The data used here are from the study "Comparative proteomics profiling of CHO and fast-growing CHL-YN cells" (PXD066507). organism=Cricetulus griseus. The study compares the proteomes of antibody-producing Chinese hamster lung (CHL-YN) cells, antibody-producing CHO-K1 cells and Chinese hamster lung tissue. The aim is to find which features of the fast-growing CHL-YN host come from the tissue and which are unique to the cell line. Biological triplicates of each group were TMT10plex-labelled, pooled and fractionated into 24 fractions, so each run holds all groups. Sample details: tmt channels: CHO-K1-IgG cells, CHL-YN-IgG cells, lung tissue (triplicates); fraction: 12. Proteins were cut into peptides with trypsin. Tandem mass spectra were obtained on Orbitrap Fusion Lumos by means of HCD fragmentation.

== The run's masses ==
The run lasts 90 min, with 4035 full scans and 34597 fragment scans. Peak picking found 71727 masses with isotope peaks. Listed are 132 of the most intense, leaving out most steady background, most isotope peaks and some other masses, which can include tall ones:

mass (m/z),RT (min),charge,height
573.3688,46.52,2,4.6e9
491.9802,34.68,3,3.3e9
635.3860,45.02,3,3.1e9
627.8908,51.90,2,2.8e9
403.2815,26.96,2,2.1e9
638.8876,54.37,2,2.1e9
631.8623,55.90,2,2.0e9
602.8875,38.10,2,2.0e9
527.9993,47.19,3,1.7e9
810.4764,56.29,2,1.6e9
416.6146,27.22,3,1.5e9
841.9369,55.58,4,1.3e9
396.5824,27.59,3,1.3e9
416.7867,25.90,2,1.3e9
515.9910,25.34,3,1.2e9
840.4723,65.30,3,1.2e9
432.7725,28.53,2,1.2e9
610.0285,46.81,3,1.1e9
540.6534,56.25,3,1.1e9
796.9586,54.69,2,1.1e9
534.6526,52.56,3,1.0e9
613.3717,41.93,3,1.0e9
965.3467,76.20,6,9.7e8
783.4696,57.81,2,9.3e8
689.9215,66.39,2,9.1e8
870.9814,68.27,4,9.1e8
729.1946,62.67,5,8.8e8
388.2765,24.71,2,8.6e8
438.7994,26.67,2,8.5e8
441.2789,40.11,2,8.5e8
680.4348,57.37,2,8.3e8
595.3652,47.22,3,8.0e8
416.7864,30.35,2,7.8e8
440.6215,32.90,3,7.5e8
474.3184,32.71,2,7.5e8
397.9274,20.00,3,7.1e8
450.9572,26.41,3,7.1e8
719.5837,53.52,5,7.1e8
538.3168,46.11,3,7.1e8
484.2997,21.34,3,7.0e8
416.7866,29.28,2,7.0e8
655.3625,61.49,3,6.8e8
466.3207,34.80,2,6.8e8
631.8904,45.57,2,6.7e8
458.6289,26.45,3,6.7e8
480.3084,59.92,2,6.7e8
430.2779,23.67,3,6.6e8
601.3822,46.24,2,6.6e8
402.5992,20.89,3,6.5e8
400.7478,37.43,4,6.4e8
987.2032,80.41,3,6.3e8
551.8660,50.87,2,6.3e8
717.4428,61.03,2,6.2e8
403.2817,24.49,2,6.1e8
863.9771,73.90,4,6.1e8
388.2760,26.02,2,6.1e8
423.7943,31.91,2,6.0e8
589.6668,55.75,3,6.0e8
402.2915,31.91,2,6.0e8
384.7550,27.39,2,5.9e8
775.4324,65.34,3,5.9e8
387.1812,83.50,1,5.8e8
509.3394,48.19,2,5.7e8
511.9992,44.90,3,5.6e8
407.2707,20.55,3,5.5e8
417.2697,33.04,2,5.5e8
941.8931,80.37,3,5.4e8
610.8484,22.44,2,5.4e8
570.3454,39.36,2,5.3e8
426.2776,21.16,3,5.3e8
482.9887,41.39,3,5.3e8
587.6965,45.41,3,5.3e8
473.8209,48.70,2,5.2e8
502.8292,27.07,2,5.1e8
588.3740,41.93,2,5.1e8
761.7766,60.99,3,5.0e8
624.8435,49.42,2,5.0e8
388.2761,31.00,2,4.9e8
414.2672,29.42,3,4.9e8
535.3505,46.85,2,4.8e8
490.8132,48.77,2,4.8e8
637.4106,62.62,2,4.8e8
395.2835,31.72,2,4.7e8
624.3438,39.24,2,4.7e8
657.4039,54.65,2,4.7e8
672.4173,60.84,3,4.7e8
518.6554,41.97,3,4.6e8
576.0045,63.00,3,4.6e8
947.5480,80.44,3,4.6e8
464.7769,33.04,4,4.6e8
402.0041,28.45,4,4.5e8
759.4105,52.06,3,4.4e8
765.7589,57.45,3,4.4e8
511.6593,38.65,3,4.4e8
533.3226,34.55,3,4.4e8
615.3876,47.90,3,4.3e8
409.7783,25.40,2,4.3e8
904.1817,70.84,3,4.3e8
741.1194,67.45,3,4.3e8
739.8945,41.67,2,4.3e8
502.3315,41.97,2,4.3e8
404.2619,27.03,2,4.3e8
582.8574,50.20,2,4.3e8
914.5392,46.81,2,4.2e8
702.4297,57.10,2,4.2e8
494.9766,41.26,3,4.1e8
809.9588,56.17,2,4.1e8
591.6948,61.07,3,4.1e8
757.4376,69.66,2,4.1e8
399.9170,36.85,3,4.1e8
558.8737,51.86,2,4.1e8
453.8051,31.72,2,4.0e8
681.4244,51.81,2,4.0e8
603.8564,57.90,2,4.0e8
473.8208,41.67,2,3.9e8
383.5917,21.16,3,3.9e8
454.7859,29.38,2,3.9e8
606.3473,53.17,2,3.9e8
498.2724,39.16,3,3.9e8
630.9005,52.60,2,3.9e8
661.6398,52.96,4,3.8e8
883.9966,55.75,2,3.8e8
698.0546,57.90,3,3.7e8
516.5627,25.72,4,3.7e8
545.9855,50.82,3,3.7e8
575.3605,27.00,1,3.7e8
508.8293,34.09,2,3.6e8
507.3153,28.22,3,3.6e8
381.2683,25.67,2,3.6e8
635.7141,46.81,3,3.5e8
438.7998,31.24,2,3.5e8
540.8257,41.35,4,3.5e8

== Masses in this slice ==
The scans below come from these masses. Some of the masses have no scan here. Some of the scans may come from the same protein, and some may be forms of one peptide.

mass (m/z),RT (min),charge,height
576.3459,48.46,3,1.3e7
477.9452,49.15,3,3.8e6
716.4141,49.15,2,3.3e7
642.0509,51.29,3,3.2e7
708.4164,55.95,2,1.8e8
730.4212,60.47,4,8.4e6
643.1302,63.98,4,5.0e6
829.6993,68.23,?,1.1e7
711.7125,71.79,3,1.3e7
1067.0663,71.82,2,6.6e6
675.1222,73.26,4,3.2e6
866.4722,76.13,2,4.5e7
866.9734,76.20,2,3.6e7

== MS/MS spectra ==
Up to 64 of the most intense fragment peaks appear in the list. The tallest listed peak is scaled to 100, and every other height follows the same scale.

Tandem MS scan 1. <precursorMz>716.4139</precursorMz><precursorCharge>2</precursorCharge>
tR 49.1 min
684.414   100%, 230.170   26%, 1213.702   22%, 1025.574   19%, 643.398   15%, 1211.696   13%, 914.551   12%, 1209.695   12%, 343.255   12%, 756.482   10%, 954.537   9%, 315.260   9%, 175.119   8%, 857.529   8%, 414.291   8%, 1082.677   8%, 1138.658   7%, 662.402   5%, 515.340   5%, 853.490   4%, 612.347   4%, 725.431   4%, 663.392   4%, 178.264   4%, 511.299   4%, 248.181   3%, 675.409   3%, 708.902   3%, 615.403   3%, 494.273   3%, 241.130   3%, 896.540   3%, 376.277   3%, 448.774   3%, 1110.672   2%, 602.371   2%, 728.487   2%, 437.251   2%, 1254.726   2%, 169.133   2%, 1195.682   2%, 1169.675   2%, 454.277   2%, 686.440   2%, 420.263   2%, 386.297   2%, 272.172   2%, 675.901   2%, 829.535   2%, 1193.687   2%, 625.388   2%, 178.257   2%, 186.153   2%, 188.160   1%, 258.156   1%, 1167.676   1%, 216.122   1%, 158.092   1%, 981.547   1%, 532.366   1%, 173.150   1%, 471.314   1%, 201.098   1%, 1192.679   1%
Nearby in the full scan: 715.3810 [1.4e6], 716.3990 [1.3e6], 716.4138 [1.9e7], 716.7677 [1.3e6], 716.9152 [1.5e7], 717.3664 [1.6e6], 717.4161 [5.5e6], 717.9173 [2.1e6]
Peak identities: 175.12 -> y1 | 343.26 -> b1 | 414.29 -> b2 | 515.34 -> b3 | 643.40 -> b4 | 756.48 -> b5 | 857.53 -> b6 | 914.55 -> b7 | 1110.67 -> b9 | 158.09 -> y1-NH3 | 258.16 -> y2-CH4SO | 454.28 -> y4-CH4SO | 511.30 -> y5-CH4SO | 612.35 -> y6-CH4SO | 725.43 -> y7-CH4SO | 853.49 -> y8-CH4SO | 954.54 -> y9-CH4SO | 1025.57 -> y10-CH4SO | 625.39 -> b4-H2O | 896.54 -> b7-H2O | 315.26 -> a1 | 386.30 -> a2 | 615.40 -> a4 | 728.49 -> a5 | 829.54 -> a6 | 1082.68 -> a9 | 684.41 -> precursor-CH4SO 2+ | 230.17 -> intact tag
Possible peptides:
#1 (+229.16)-LATQLTGPVM(+15.99)R	secure, 99%

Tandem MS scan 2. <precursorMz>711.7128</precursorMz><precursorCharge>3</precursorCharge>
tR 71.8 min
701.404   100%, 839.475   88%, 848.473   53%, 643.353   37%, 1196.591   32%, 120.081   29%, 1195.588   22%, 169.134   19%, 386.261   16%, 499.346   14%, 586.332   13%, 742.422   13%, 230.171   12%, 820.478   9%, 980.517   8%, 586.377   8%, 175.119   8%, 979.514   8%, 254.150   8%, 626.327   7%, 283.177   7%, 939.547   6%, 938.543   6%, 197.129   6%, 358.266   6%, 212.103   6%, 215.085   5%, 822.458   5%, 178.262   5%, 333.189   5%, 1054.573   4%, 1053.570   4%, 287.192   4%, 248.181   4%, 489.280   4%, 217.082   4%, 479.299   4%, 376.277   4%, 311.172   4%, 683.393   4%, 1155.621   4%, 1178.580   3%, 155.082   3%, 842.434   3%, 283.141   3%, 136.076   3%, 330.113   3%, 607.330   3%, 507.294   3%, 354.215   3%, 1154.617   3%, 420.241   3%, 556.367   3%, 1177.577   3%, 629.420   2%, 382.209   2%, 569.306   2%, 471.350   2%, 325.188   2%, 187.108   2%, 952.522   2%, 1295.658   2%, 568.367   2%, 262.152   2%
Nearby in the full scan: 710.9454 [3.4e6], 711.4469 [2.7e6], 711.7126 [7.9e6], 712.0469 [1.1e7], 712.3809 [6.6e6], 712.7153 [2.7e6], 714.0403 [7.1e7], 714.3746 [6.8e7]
Peak identities: 175.12 -> y1 | 262.15 -> y2 | 333.19 -> y3 | 489.28 -> y5 | 586.33 -> y6 | 643.35 -> y7 | 742.42 -> y8 | 839.48 -> y9 | 420.24 -> y9 2+ | 938.54 -> y10 | 1053.57 -> y11 | 1154.62 -> y12 | 287.19 -> b1 | 386.26 -> b2 | 499.35 -> b3 | 586.38 -> b4 | 701.40 -> b5 | 848.47 -> b6 | 979.51 -> b7 | 1195.59 -> b9 | 569.31 -> y6-NH3 | 626.33 -> y7-NH3 | 568.37 -> b4-H2O | 683.39 -> b5-H2O | 1177.58 -> b9-H2O | 358.27 -> a2 | 471.35 -> a3 | 820.48 -> a6 | 155.08 -> internal GP | 169.13 -> internal VP-CO | 197.13 -> internal VP | 212.10 -> internal GPG | 217.08 -> internal TD | 254.15 -> internal PVG | 311.17 -> internal VGPG | 325.19 -> internal PGVA | 507.29 -> internal PVGPGV | 120.08 -> immonium F | 230.17 -> intact tag | 939.55 -> y10 M+1 | 980.52 -> b7 M+1 | 1054.57 -> y11 M+1 | 1155.62 -> y12 M+1 | 1178.58 -> b9-H2O M+1 | 1196.59 -> b9 M+1
Possible peptides:
#1 (+229.16)-GVLSDFMTDVPVGPGVASR	secure, 99%

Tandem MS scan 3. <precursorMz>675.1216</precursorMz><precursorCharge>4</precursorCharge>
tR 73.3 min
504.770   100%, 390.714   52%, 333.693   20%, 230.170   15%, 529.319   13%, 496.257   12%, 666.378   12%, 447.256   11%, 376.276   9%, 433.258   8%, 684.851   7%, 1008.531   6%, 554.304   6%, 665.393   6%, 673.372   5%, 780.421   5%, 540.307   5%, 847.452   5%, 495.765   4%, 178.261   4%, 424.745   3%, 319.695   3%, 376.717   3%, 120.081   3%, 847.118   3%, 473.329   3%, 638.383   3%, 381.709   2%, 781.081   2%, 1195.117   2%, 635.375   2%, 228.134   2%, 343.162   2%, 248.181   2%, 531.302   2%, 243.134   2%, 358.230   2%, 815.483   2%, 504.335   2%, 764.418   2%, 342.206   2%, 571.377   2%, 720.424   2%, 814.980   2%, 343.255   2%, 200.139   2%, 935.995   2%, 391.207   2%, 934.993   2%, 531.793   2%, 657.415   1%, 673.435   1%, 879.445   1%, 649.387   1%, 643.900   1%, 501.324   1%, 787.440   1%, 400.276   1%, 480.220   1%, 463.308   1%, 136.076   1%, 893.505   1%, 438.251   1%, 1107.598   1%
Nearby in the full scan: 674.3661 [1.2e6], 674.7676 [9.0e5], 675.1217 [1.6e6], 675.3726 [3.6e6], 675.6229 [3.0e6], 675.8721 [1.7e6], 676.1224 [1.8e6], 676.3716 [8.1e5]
Peak identities: 376.28 -> y1 | 504.34 -> y2 | 635.38 -> y3 | 764.42 -> y4 | 879.45 -> y5 | 684.85 -> y8 2+ | 358.23 -> b1 | 673.37 -> b4 | 665.39 -> b8 2+ | 120.08 -> immonium F | 230.17 -> intact tag
Possible peptides:
#1 (+229.16)-QSIDALK(+229.16)DWFRDEMQK(+229.16)	probable, 90%

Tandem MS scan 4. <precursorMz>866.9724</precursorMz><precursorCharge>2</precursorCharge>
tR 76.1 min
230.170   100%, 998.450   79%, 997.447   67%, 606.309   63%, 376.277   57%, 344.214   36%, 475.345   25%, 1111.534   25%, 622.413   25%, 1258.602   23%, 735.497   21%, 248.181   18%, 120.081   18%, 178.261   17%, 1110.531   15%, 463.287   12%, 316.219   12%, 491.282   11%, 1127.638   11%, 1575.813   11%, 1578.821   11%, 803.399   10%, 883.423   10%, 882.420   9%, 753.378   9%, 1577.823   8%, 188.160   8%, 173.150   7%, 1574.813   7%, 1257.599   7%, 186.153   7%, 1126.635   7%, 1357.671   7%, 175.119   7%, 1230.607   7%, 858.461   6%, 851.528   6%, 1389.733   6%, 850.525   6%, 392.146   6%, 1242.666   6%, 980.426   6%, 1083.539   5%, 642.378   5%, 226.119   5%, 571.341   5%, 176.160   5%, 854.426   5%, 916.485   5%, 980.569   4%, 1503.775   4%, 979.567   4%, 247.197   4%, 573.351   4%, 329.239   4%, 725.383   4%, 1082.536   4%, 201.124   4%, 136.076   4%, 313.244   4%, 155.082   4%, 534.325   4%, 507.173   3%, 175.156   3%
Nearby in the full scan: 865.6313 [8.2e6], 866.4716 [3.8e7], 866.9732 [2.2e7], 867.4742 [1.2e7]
Peak identities: 376.28 -> y1 | 475.35 -> y2 | 622.41 -> y3 | 735.50 -> y4 | 850.53 -> y5 | 979.57 -> y6 | 1126.64 -> y7 | 344.21 -> b1 | 491.28 -> b2 | 606.31 -> b3 | 753.38 -> b4 | 882.42 -> b5 | 997.45 -> b6 | 1110.53 -> b7 | 1257.60 -> b8 | 980.43 -> b6-NH3 | 316.22 -> a1 | 463.29 -> a2 | 725.38 -> a4 | 854.43 -> a5 | 1082.54 -> a7 | 392.15 -> internal DFE | 507.17 -> internal DFED | 120.08 -> immonium F | 230.17 -> intact tag | 851.53 -> y5 M+1 | 883.42 -> b5 M+1 | 980.57 -> y6 M+1 | 998.45 -> b6 M+1 | 1083.54 -> a7 M+1 | 1111.53 -> b7 M+1 | 1127.64 -> y7 M+1 | 1258.60 -> b8 M+1
Possible peptides:
#1 (+229.16)-NFDFEDIFVK(+229.16) isolated at M+1	secure, 99%

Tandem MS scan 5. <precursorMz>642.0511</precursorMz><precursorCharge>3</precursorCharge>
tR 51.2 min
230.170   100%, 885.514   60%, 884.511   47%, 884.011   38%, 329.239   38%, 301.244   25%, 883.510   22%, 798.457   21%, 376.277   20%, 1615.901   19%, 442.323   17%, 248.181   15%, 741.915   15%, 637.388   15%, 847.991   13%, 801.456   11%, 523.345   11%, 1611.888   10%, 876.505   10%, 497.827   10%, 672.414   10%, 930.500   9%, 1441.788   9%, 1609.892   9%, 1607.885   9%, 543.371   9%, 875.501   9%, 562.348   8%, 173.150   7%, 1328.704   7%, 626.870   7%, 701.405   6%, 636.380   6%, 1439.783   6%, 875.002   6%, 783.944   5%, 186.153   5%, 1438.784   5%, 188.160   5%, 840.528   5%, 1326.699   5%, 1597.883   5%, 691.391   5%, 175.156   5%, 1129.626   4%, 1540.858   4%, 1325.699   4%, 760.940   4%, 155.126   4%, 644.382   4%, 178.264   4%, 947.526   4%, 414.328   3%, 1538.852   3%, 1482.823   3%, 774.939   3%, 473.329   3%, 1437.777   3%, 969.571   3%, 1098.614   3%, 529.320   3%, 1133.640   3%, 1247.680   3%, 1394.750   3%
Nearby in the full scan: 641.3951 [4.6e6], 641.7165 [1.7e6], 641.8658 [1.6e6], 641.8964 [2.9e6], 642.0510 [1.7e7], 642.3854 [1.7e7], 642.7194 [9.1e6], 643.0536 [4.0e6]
Peak identities: 376.28 -> y1 | 523.35 -> y2 | 637.39 -> y3 | 497.83 -> y4 2+ | 562.35 -> y5 2+ | 626.87 -> y6 2+ | 691.39 -> y7 2+ | 1482.82 -> y8 | 741.92 -> y8 2+ | 798.46 -> y9 2+ | 329.24 -> b1 | 442.32 -> b2 | 543.37 -> b3 | 672.41 -> b4 | 801.46 -> b5 | 930.50 -> b6 | 644.38 -> b7 2+ | 701.41 -> b8 2+ | 774.94 -> b9 2+ | 301.24 -> a1 | 414.33 -> a2 | 636.38 -> precursor-NH3 3+ | 230.17 -> intact tag
Possible peptides:
#1 (+229.16)-VITEEEK(+229.16)NFK(+229.16)	secure, 99%

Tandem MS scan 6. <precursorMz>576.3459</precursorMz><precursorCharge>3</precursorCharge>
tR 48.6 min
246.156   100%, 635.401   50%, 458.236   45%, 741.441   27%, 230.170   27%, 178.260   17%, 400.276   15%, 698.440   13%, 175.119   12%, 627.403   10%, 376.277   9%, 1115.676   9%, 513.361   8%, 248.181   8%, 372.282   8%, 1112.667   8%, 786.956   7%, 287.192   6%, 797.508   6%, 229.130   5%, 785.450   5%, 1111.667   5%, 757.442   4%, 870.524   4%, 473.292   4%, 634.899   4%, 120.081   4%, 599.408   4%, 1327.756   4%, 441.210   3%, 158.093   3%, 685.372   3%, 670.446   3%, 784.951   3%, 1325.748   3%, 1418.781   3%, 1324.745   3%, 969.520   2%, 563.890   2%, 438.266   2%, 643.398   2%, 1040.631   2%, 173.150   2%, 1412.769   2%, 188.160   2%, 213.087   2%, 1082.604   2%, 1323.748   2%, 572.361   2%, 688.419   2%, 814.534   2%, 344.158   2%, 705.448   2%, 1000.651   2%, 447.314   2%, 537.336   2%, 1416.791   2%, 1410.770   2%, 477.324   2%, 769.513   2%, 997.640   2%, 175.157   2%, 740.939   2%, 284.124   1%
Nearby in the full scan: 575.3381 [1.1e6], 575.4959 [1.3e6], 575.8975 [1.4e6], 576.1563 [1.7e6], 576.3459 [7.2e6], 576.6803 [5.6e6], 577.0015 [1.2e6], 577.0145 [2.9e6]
Peak identities: 175.12 -> y1 | 246.16 -> y2 | 458.24 -> y4 | 1327.76 -> y10 | 287.19 -> b1 | 400.28 -> b2 | 513.36 -> b3 | 627.40 -> b4 | 698.44 -> b5 | 797.51 -> b6 | 635.40 -> b8 2+ | 741.44 -> b10 2+ | 158.09 -> y1-NH3 | 229.13 -> y2-NH3 | 344.16 -> y3-NH3 | 441.21 -> y4-NH3 | 372.28 -> a2 | 599.41 -> a4 | 670.45 -> a5 | 769.51 -> a6 | 213.09 -> internal DP | 284.12 -> internal PDA | 473.29 -> internal K(+229.16)D | 572.36 -> internal VK(+229.16)D | 643.40 -> internal AVK(+229.16)D | 685.37 -> internal K(+229.16)DPD | 230.17 -> intact tag
Possible peptides:
#1 (+229.16)-GIINAVK(+229.16)DPDAR	secure, 99%

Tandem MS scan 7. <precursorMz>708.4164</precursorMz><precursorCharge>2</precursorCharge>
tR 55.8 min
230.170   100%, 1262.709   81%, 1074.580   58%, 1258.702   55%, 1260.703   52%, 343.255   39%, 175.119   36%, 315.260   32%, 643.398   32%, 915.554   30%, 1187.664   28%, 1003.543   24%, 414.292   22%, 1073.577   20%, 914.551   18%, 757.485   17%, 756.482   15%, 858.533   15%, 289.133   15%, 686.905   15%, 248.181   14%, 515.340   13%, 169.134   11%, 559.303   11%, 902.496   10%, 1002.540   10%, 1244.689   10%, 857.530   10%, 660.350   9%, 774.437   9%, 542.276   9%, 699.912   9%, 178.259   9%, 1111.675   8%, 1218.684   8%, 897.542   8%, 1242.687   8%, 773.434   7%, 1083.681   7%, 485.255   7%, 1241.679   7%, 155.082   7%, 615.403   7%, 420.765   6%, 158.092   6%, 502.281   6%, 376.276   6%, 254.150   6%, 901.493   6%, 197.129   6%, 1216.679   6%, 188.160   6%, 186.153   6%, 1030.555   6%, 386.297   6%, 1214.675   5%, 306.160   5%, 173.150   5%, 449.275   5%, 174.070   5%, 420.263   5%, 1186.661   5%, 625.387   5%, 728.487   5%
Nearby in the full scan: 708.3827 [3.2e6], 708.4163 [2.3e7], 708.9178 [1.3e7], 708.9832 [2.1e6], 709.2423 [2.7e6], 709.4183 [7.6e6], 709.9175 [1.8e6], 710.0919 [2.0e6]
Compared with scan 1, this peptide measures about 16.00 Da lighter. The peaks in common include scan 1's b1, b2, b3, b4, b5, b6, b7 and y1.
Peak identities: 175.12 -> y1 | 306.16 -> y2 | 502.28 -> y4 | 559.30 -> y5 | 660.35 -> y6 | 773.43 -> y7 | 901.49 -> y8 | 1002.54 -> y9 | 1073.58 -> y10 | 343.26 -> b1 | 414.29 -> b2 | 515.34 -> b3 | 643.40 -> b4 | 756.48 -> b5 | 857.53 -> b6 | 914.55 -> b7 | 158.09 -> y1-NH3 | 289.13 -> y2-NH3 | 485.26 -> y4-NH3 | 542.28 -> y5-NH3 | 625.39 -> b4-H2O | 315.26 -> a1 | 386.30 -> a2 | 615.40 -> a4 | 728.49 -> a5 | 254.15 -> internal GPV | 230.17 -> intact tag
Possible peptides:
#1 (+229.16)-LATQLTGPVMR	secure, 99%

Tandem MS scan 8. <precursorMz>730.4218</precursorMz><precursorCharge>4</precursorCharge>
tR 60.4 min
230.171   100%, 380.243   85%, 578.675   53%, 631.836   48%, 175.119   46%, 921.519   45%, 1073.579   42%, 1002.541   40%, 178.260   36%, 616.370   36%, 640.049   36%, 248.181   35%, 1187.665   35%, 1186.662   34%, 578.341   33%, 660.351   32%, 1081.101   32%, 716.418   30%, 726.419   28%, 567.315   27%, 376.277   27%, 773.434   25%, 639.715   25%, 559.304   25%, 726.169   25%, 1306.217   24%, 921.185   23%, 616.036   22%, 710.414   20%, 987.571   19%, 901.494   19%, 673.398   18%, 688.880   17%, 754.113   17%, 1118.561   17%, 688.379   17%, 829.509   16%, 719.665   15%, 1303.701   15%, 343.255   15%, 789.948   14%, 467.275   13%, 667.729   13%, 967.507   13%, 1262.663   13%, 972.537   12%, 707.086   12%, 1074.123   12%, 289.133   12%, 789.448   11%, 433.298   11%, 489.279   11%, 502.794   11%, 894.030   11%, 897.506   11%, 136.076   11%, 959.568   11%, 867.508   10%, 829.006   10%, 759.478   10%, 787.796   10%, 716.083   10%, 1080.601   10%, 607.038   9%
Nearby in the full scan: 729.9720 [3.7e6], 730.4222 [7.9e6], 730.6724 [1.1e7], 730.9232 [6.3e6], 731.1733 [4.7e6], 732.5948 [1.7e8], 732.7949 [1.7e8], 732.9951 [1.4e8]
Relative to scan 7, the neutral mass is about 1502.84 Da heavier. Shared peaks include that scan's y1, y5, y6, y7, y8, y9 and y10.
Peak identities: 175.12 -> y1 | 559.30 -> y5 | 660.35 -> y6 | 773.43 -> y7 | 901.49 -> y8 | 1002.54 -> y9 | 1073.58 -> y10 | 1186.66 -> y11 | 829.01 -> y13 2+ | 1080.60 -> y18 2+ | 759.48 -> b3 | 380.24 -> b3 2+ | 467.28 -> b5 2+ | 502.79 -> b6 2+ | 567.32 -> b7 2+ | 1262.66 -> b8 | 631.84 -> b8 2+ | 688.38 -> b9 2+ | 578.34 -> b10 3+ | 616.04 -> b11 3+ | 639.72 -> b12 3+ | 673.40 -> b13 3+ | 716.08 -> b14 3+ | 289.13 -> y2-NH3 | 726.17 -> precursor-NH3 4+ | 230.17 -> intact tag | 578.68 -> b10 3+ M+1 | 616.37 -> b11 3+ M+1 | 640.05 -> b12 3+ M+1 | 688.88 -> b9 2+ M+1 | 726.42 -> precursor-NH3 4+ M+1 | 829.51 -> y13 2+ M+1 | 1187.67 -> y11 M+1
Possible peptides:
#1 (+229.16)-K(+229.16)GDSSAEELK(+229.16)LATQLTGPVMR	secure, 99%

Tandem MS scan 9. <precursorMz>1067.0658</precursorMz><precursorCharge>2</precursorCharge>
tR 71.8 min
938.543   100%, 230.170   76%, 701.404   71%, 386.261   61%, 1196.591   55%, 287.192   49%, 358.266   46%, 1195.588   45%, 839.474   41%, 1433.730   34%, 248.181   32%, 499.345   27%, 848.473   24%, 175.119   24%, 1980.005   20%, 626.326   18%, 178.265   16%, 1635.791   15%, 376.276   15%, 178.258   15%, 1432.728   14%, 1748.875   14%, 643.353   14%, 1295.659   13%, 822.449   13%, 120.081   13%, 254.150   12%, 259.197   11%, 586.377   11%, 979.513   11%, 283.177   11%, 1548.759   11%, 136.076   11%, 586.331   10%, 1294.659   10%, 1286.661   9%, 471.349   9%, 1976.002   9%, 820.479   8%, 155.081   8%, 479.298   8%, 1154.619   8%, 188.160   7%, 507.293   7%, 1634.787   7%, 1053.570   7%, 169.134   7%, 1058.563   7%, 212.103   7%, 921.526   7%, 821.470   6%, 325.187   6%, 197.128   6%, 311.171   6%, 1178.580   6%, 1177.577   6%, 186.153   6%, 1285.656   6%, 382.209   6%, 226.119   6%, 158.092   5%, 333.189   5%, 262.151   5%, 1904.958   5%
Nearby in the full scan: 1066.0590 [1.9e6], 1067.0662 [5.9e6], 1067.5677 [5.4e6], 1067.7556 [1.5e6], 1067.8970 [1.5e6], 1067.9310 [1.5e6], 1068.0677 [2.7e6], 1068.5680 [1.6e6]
The same neutral mass as scan 2, at another charge and at about the same time. Shared peaks include scan 2's y2, y3, y6, y7, y9, y10, y11 and y12.
Peak identities: 175.12 -> y1 | 262.15 -> y2 | 333.19 -> y3 | 586.33 -> y6 | 643.35 -> y7 | 839.47 -> y9 | 938.54 -> y10 | 1053.57 -> y11 | 1154.62 -> y12 | 1285.66 -> y13 | 1432.73 -> y14 | 1634.79 -> y16 | 287.19 -> b1 | 386.26 -> b2 | 499.35 -> b3 | 586.38 -> b4 | 701.40 -> b5 | 848.47 -> b6 | 979.51 -> b7 | 1195.59 -> b9 | 1294.66 -> b10 | 158.09 -> y1-NH3 | 626.33 -> y7-NH3 | 821.47 -> y9-H2O | 822.45 -> y9-NH3 | 1177.58 -> b9-H2O | 259.20 -> a1 | 358.27 -> a2 | 471.35 -> a3 | 820.48 -> a6 | 155.08 -> internal GP | 169.13 -> internal VP-CO | 197.13 -> internal VP | 212.10 -> internal GPG | 254.15 -> internal PVG | 311.17 -> internal VGPG | 325.19 -> internal PGVA | 507.29 -> internal PVGPGV | 120.08 -> immonium F | 230.17 -> intact tag | 1178.58 -> b9-H2O M+1 | 1196.59 -> b9 M+1 | 1295.66 -> b10 M+1
Possible peptides:
#1 (+229.16)-GVLSDFMTDVPVGPGVASR	secure, 99%

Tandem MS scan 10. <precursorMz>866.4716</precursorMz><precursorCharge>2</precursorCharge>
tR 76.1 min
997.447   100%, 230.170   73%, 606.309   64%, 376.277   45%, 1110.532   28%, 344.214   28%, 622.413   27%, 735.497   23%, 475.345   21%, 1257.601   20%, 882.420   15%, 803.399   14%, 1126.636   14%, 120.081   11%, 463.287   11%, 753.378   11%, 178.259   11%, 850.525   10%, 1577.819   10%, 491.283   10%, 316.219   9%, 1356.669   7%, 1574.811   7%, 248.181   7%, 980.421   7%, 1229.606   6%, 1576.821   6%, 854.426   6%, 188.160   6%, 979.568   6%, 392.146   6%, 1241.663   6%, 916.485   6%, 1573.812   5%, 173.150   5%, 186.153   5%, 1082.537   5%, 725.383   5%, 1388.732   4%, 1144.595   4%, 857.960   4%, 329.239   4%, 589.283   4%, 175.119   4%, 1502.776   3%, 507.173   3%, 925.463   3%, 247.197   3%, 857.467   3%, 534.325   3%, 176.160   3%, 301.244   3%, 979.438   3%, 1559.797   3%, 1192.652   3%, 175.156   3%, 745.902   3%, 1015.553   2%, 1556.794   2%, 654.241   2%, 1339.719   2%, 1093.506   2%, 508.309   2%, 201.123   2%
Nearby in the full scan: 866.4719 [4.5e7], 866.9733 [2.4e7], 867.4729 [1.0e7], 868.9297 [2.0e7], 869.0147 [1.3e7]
Peak identities: 376.28 -> y1 | 475.35 -> y2 | 622.41 -> y3 | 735.50 -> y4 | 850.53 -> y5 | 979.57 -> y6 | 1126.64 -> y7 | 1241.66 -> y8 | 1388.73 -> y9 | 344.21 -> b1 | 491.28 -> b2 | 606.31 -> b3 | 753.38 -> b4 | 882.42 -> b5 | 997.45 -> b6 | 1110.53 -> b7 | 1257.60 -> b8 | 1356.67 -> b9 | 589.28 -> b3-NH3 | 979.44 -> b6-H2O | 980.42 -> b6-NH3 | 1093.51 -> b7-NH3 | 316.22 -> a1 | 463.29 -> a2 | 725.38 -> a4 | 854.43 -> a5 | 1082.54 -> a7 | 1229.61 -> a8 | 857.47 -> precursor-H2O 2+ | 857.96 -> precursor-NH3 2+ | 392.15 -> internal DFE | 507.17 -> internal DFED | 120.08 -> immonium F | 230.17 -> intact tag
Possible peptides:
#1 (+229.16)-NFDFEDIFVK(+229.16)	secure, 99%

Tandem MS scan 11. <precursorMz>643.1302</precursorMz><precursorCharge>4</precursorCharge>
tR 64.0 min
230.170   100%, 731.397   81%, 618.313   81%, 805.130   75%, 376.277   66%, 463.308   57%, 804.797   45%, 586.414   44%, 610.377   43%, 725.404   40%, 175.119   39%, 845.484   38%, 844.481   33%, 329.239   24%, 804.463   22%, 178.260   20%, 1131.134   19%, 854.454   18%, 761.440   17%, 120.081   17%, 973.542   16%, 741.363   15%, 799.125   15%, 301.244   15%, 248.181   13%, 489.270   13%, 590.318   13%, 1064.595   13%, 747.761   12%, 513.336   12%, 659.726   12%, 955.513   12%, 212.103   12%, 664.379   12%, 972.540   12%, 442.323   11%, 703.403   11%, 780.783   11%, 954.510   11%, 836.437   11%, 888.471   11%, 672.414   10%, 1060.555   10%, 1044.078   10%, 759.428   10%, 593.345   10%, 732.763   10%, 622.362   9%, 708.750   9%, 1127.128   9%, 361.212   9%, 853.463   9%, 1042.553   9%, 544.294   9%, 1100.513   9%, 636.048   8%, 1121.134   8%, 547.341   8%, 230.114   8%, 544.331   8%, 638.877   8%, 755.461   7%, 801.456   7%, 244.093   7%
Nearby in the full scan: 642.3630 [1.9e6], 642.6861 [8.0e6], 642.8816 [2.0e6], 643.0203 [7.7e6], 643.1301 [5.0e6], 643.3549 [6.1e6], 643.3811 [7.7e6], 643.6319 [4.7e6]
Compared with scan 5, this peptide measures about 645.36 Da heavier. Recurring here: that scan's b1, b2, b4 and b5. Moved by the same mass, divided by the ion's charge: scan 5's y8 2+ to 1064.60 (y14 2+ here), y9 2+ to 1121.13 (y15 2+ here).
Peak identities: 175.12 -> y1 | 593.35 -> y5 | 664.38 -> y6 | 547.34 -> y10 3+ | 1064.60 -> y14 2+ | 1121.13 -> y15 2+ | 747.76 -> y15 3+ | 329.24 -> b1 | 442.32 -> b2 | 672.41 -> b4 | 801.46 -> b5 | 636.05 -> b10 3+ | 659.73 -> b11 3+ | 708.75 -> b12 3+ | 761.44 -> b14 3+ | 301.24 -> a1 | 638.88 -> precursor-NH3 4+ | 120.08 -> immonium F | 230.17 -> intact tag
Possible peptides:
#1 (+229.16)-VITEEEK(+229.16)NFK(+229.16)AFASLR	secure, 99%
Likely interfering peptide: (+229.16)-MQELLQTQDFSK(+229.16) (3+, m/z 642.69): 376.28 -> y1 | 463.31 -> y2 | 489.27 -> b2 | 610.38 -> y3 | 618.31 -> b3 | 725.40 -> y4 | 731.40 -> b4 | 844.48 -> b5 | 853.46 -> y5 | 954.51 -> y6 | 972.54 -> b6

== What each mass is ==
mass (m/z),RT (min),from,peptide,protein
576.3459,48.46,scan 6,(+229.16)-GIINAVK(+229.16)DPDAR,Ndufa9
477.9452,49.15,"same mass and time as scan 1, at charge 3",(+229.16)-LATQLTGPVM(+15.99)R,RPL13
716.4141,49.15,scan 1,(+229.16)-LATQLTGPVM(+15.99)R,RPL13
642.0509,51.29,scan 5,(+229.16)-VITEEEK(+229.16)NFK(+229.16),RPL13
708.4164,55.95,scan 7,(+229.16)-LATQLTGPVMR,RPL13
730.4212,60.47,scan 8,(+229.16)-K(+229.16)GDSSAEELK(+229.16)LATQLTGPVMR,RPL13
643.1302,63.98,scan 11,(+229.16)-VITEEEK(+229.16)NFK(+229.16)AFASLR,RPL13
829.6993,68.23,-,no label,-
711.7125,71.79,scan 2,(+229.16)-GVLSDFMTDVPVGPGVASR,Uncharacterized protein C20orf135-like (G3HH02)
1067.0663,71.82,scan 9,(+229.16)-GVLSDFMTDVPVGPGVASR,Uncharacterized protein C20orf135-like (G3HH02)
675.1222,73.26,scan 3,(+229.16)-QSIDALK(+229.16)DWFRDEMQK(+229.16),Eif5b
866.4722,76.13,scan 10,(+229.16)-NFDFEDIFVK(+229.16),Ndufa9
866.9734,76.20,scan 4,(+229.16)-NFDFEDIFVK(+229.16) isolated at M+1,Ndufa9

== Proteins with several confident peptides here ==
- Scans 1, 5, 7, 8 and 11: 4 peptides of Large ribosomal subunit protein eL13 (RPL13, Q9Z313). These scans cover residues 136-156 and 168-183 of its 211 residues.
- Scans 4, 6 and 10: 2 peptides of NADH dehydrogenase [ubiquinone] 1 alpha subcomplex subunit 9, mitochondrial (Ndufa9, G3GUK6). These scans cover residues 138-147 and 248-259 of its 377 residues.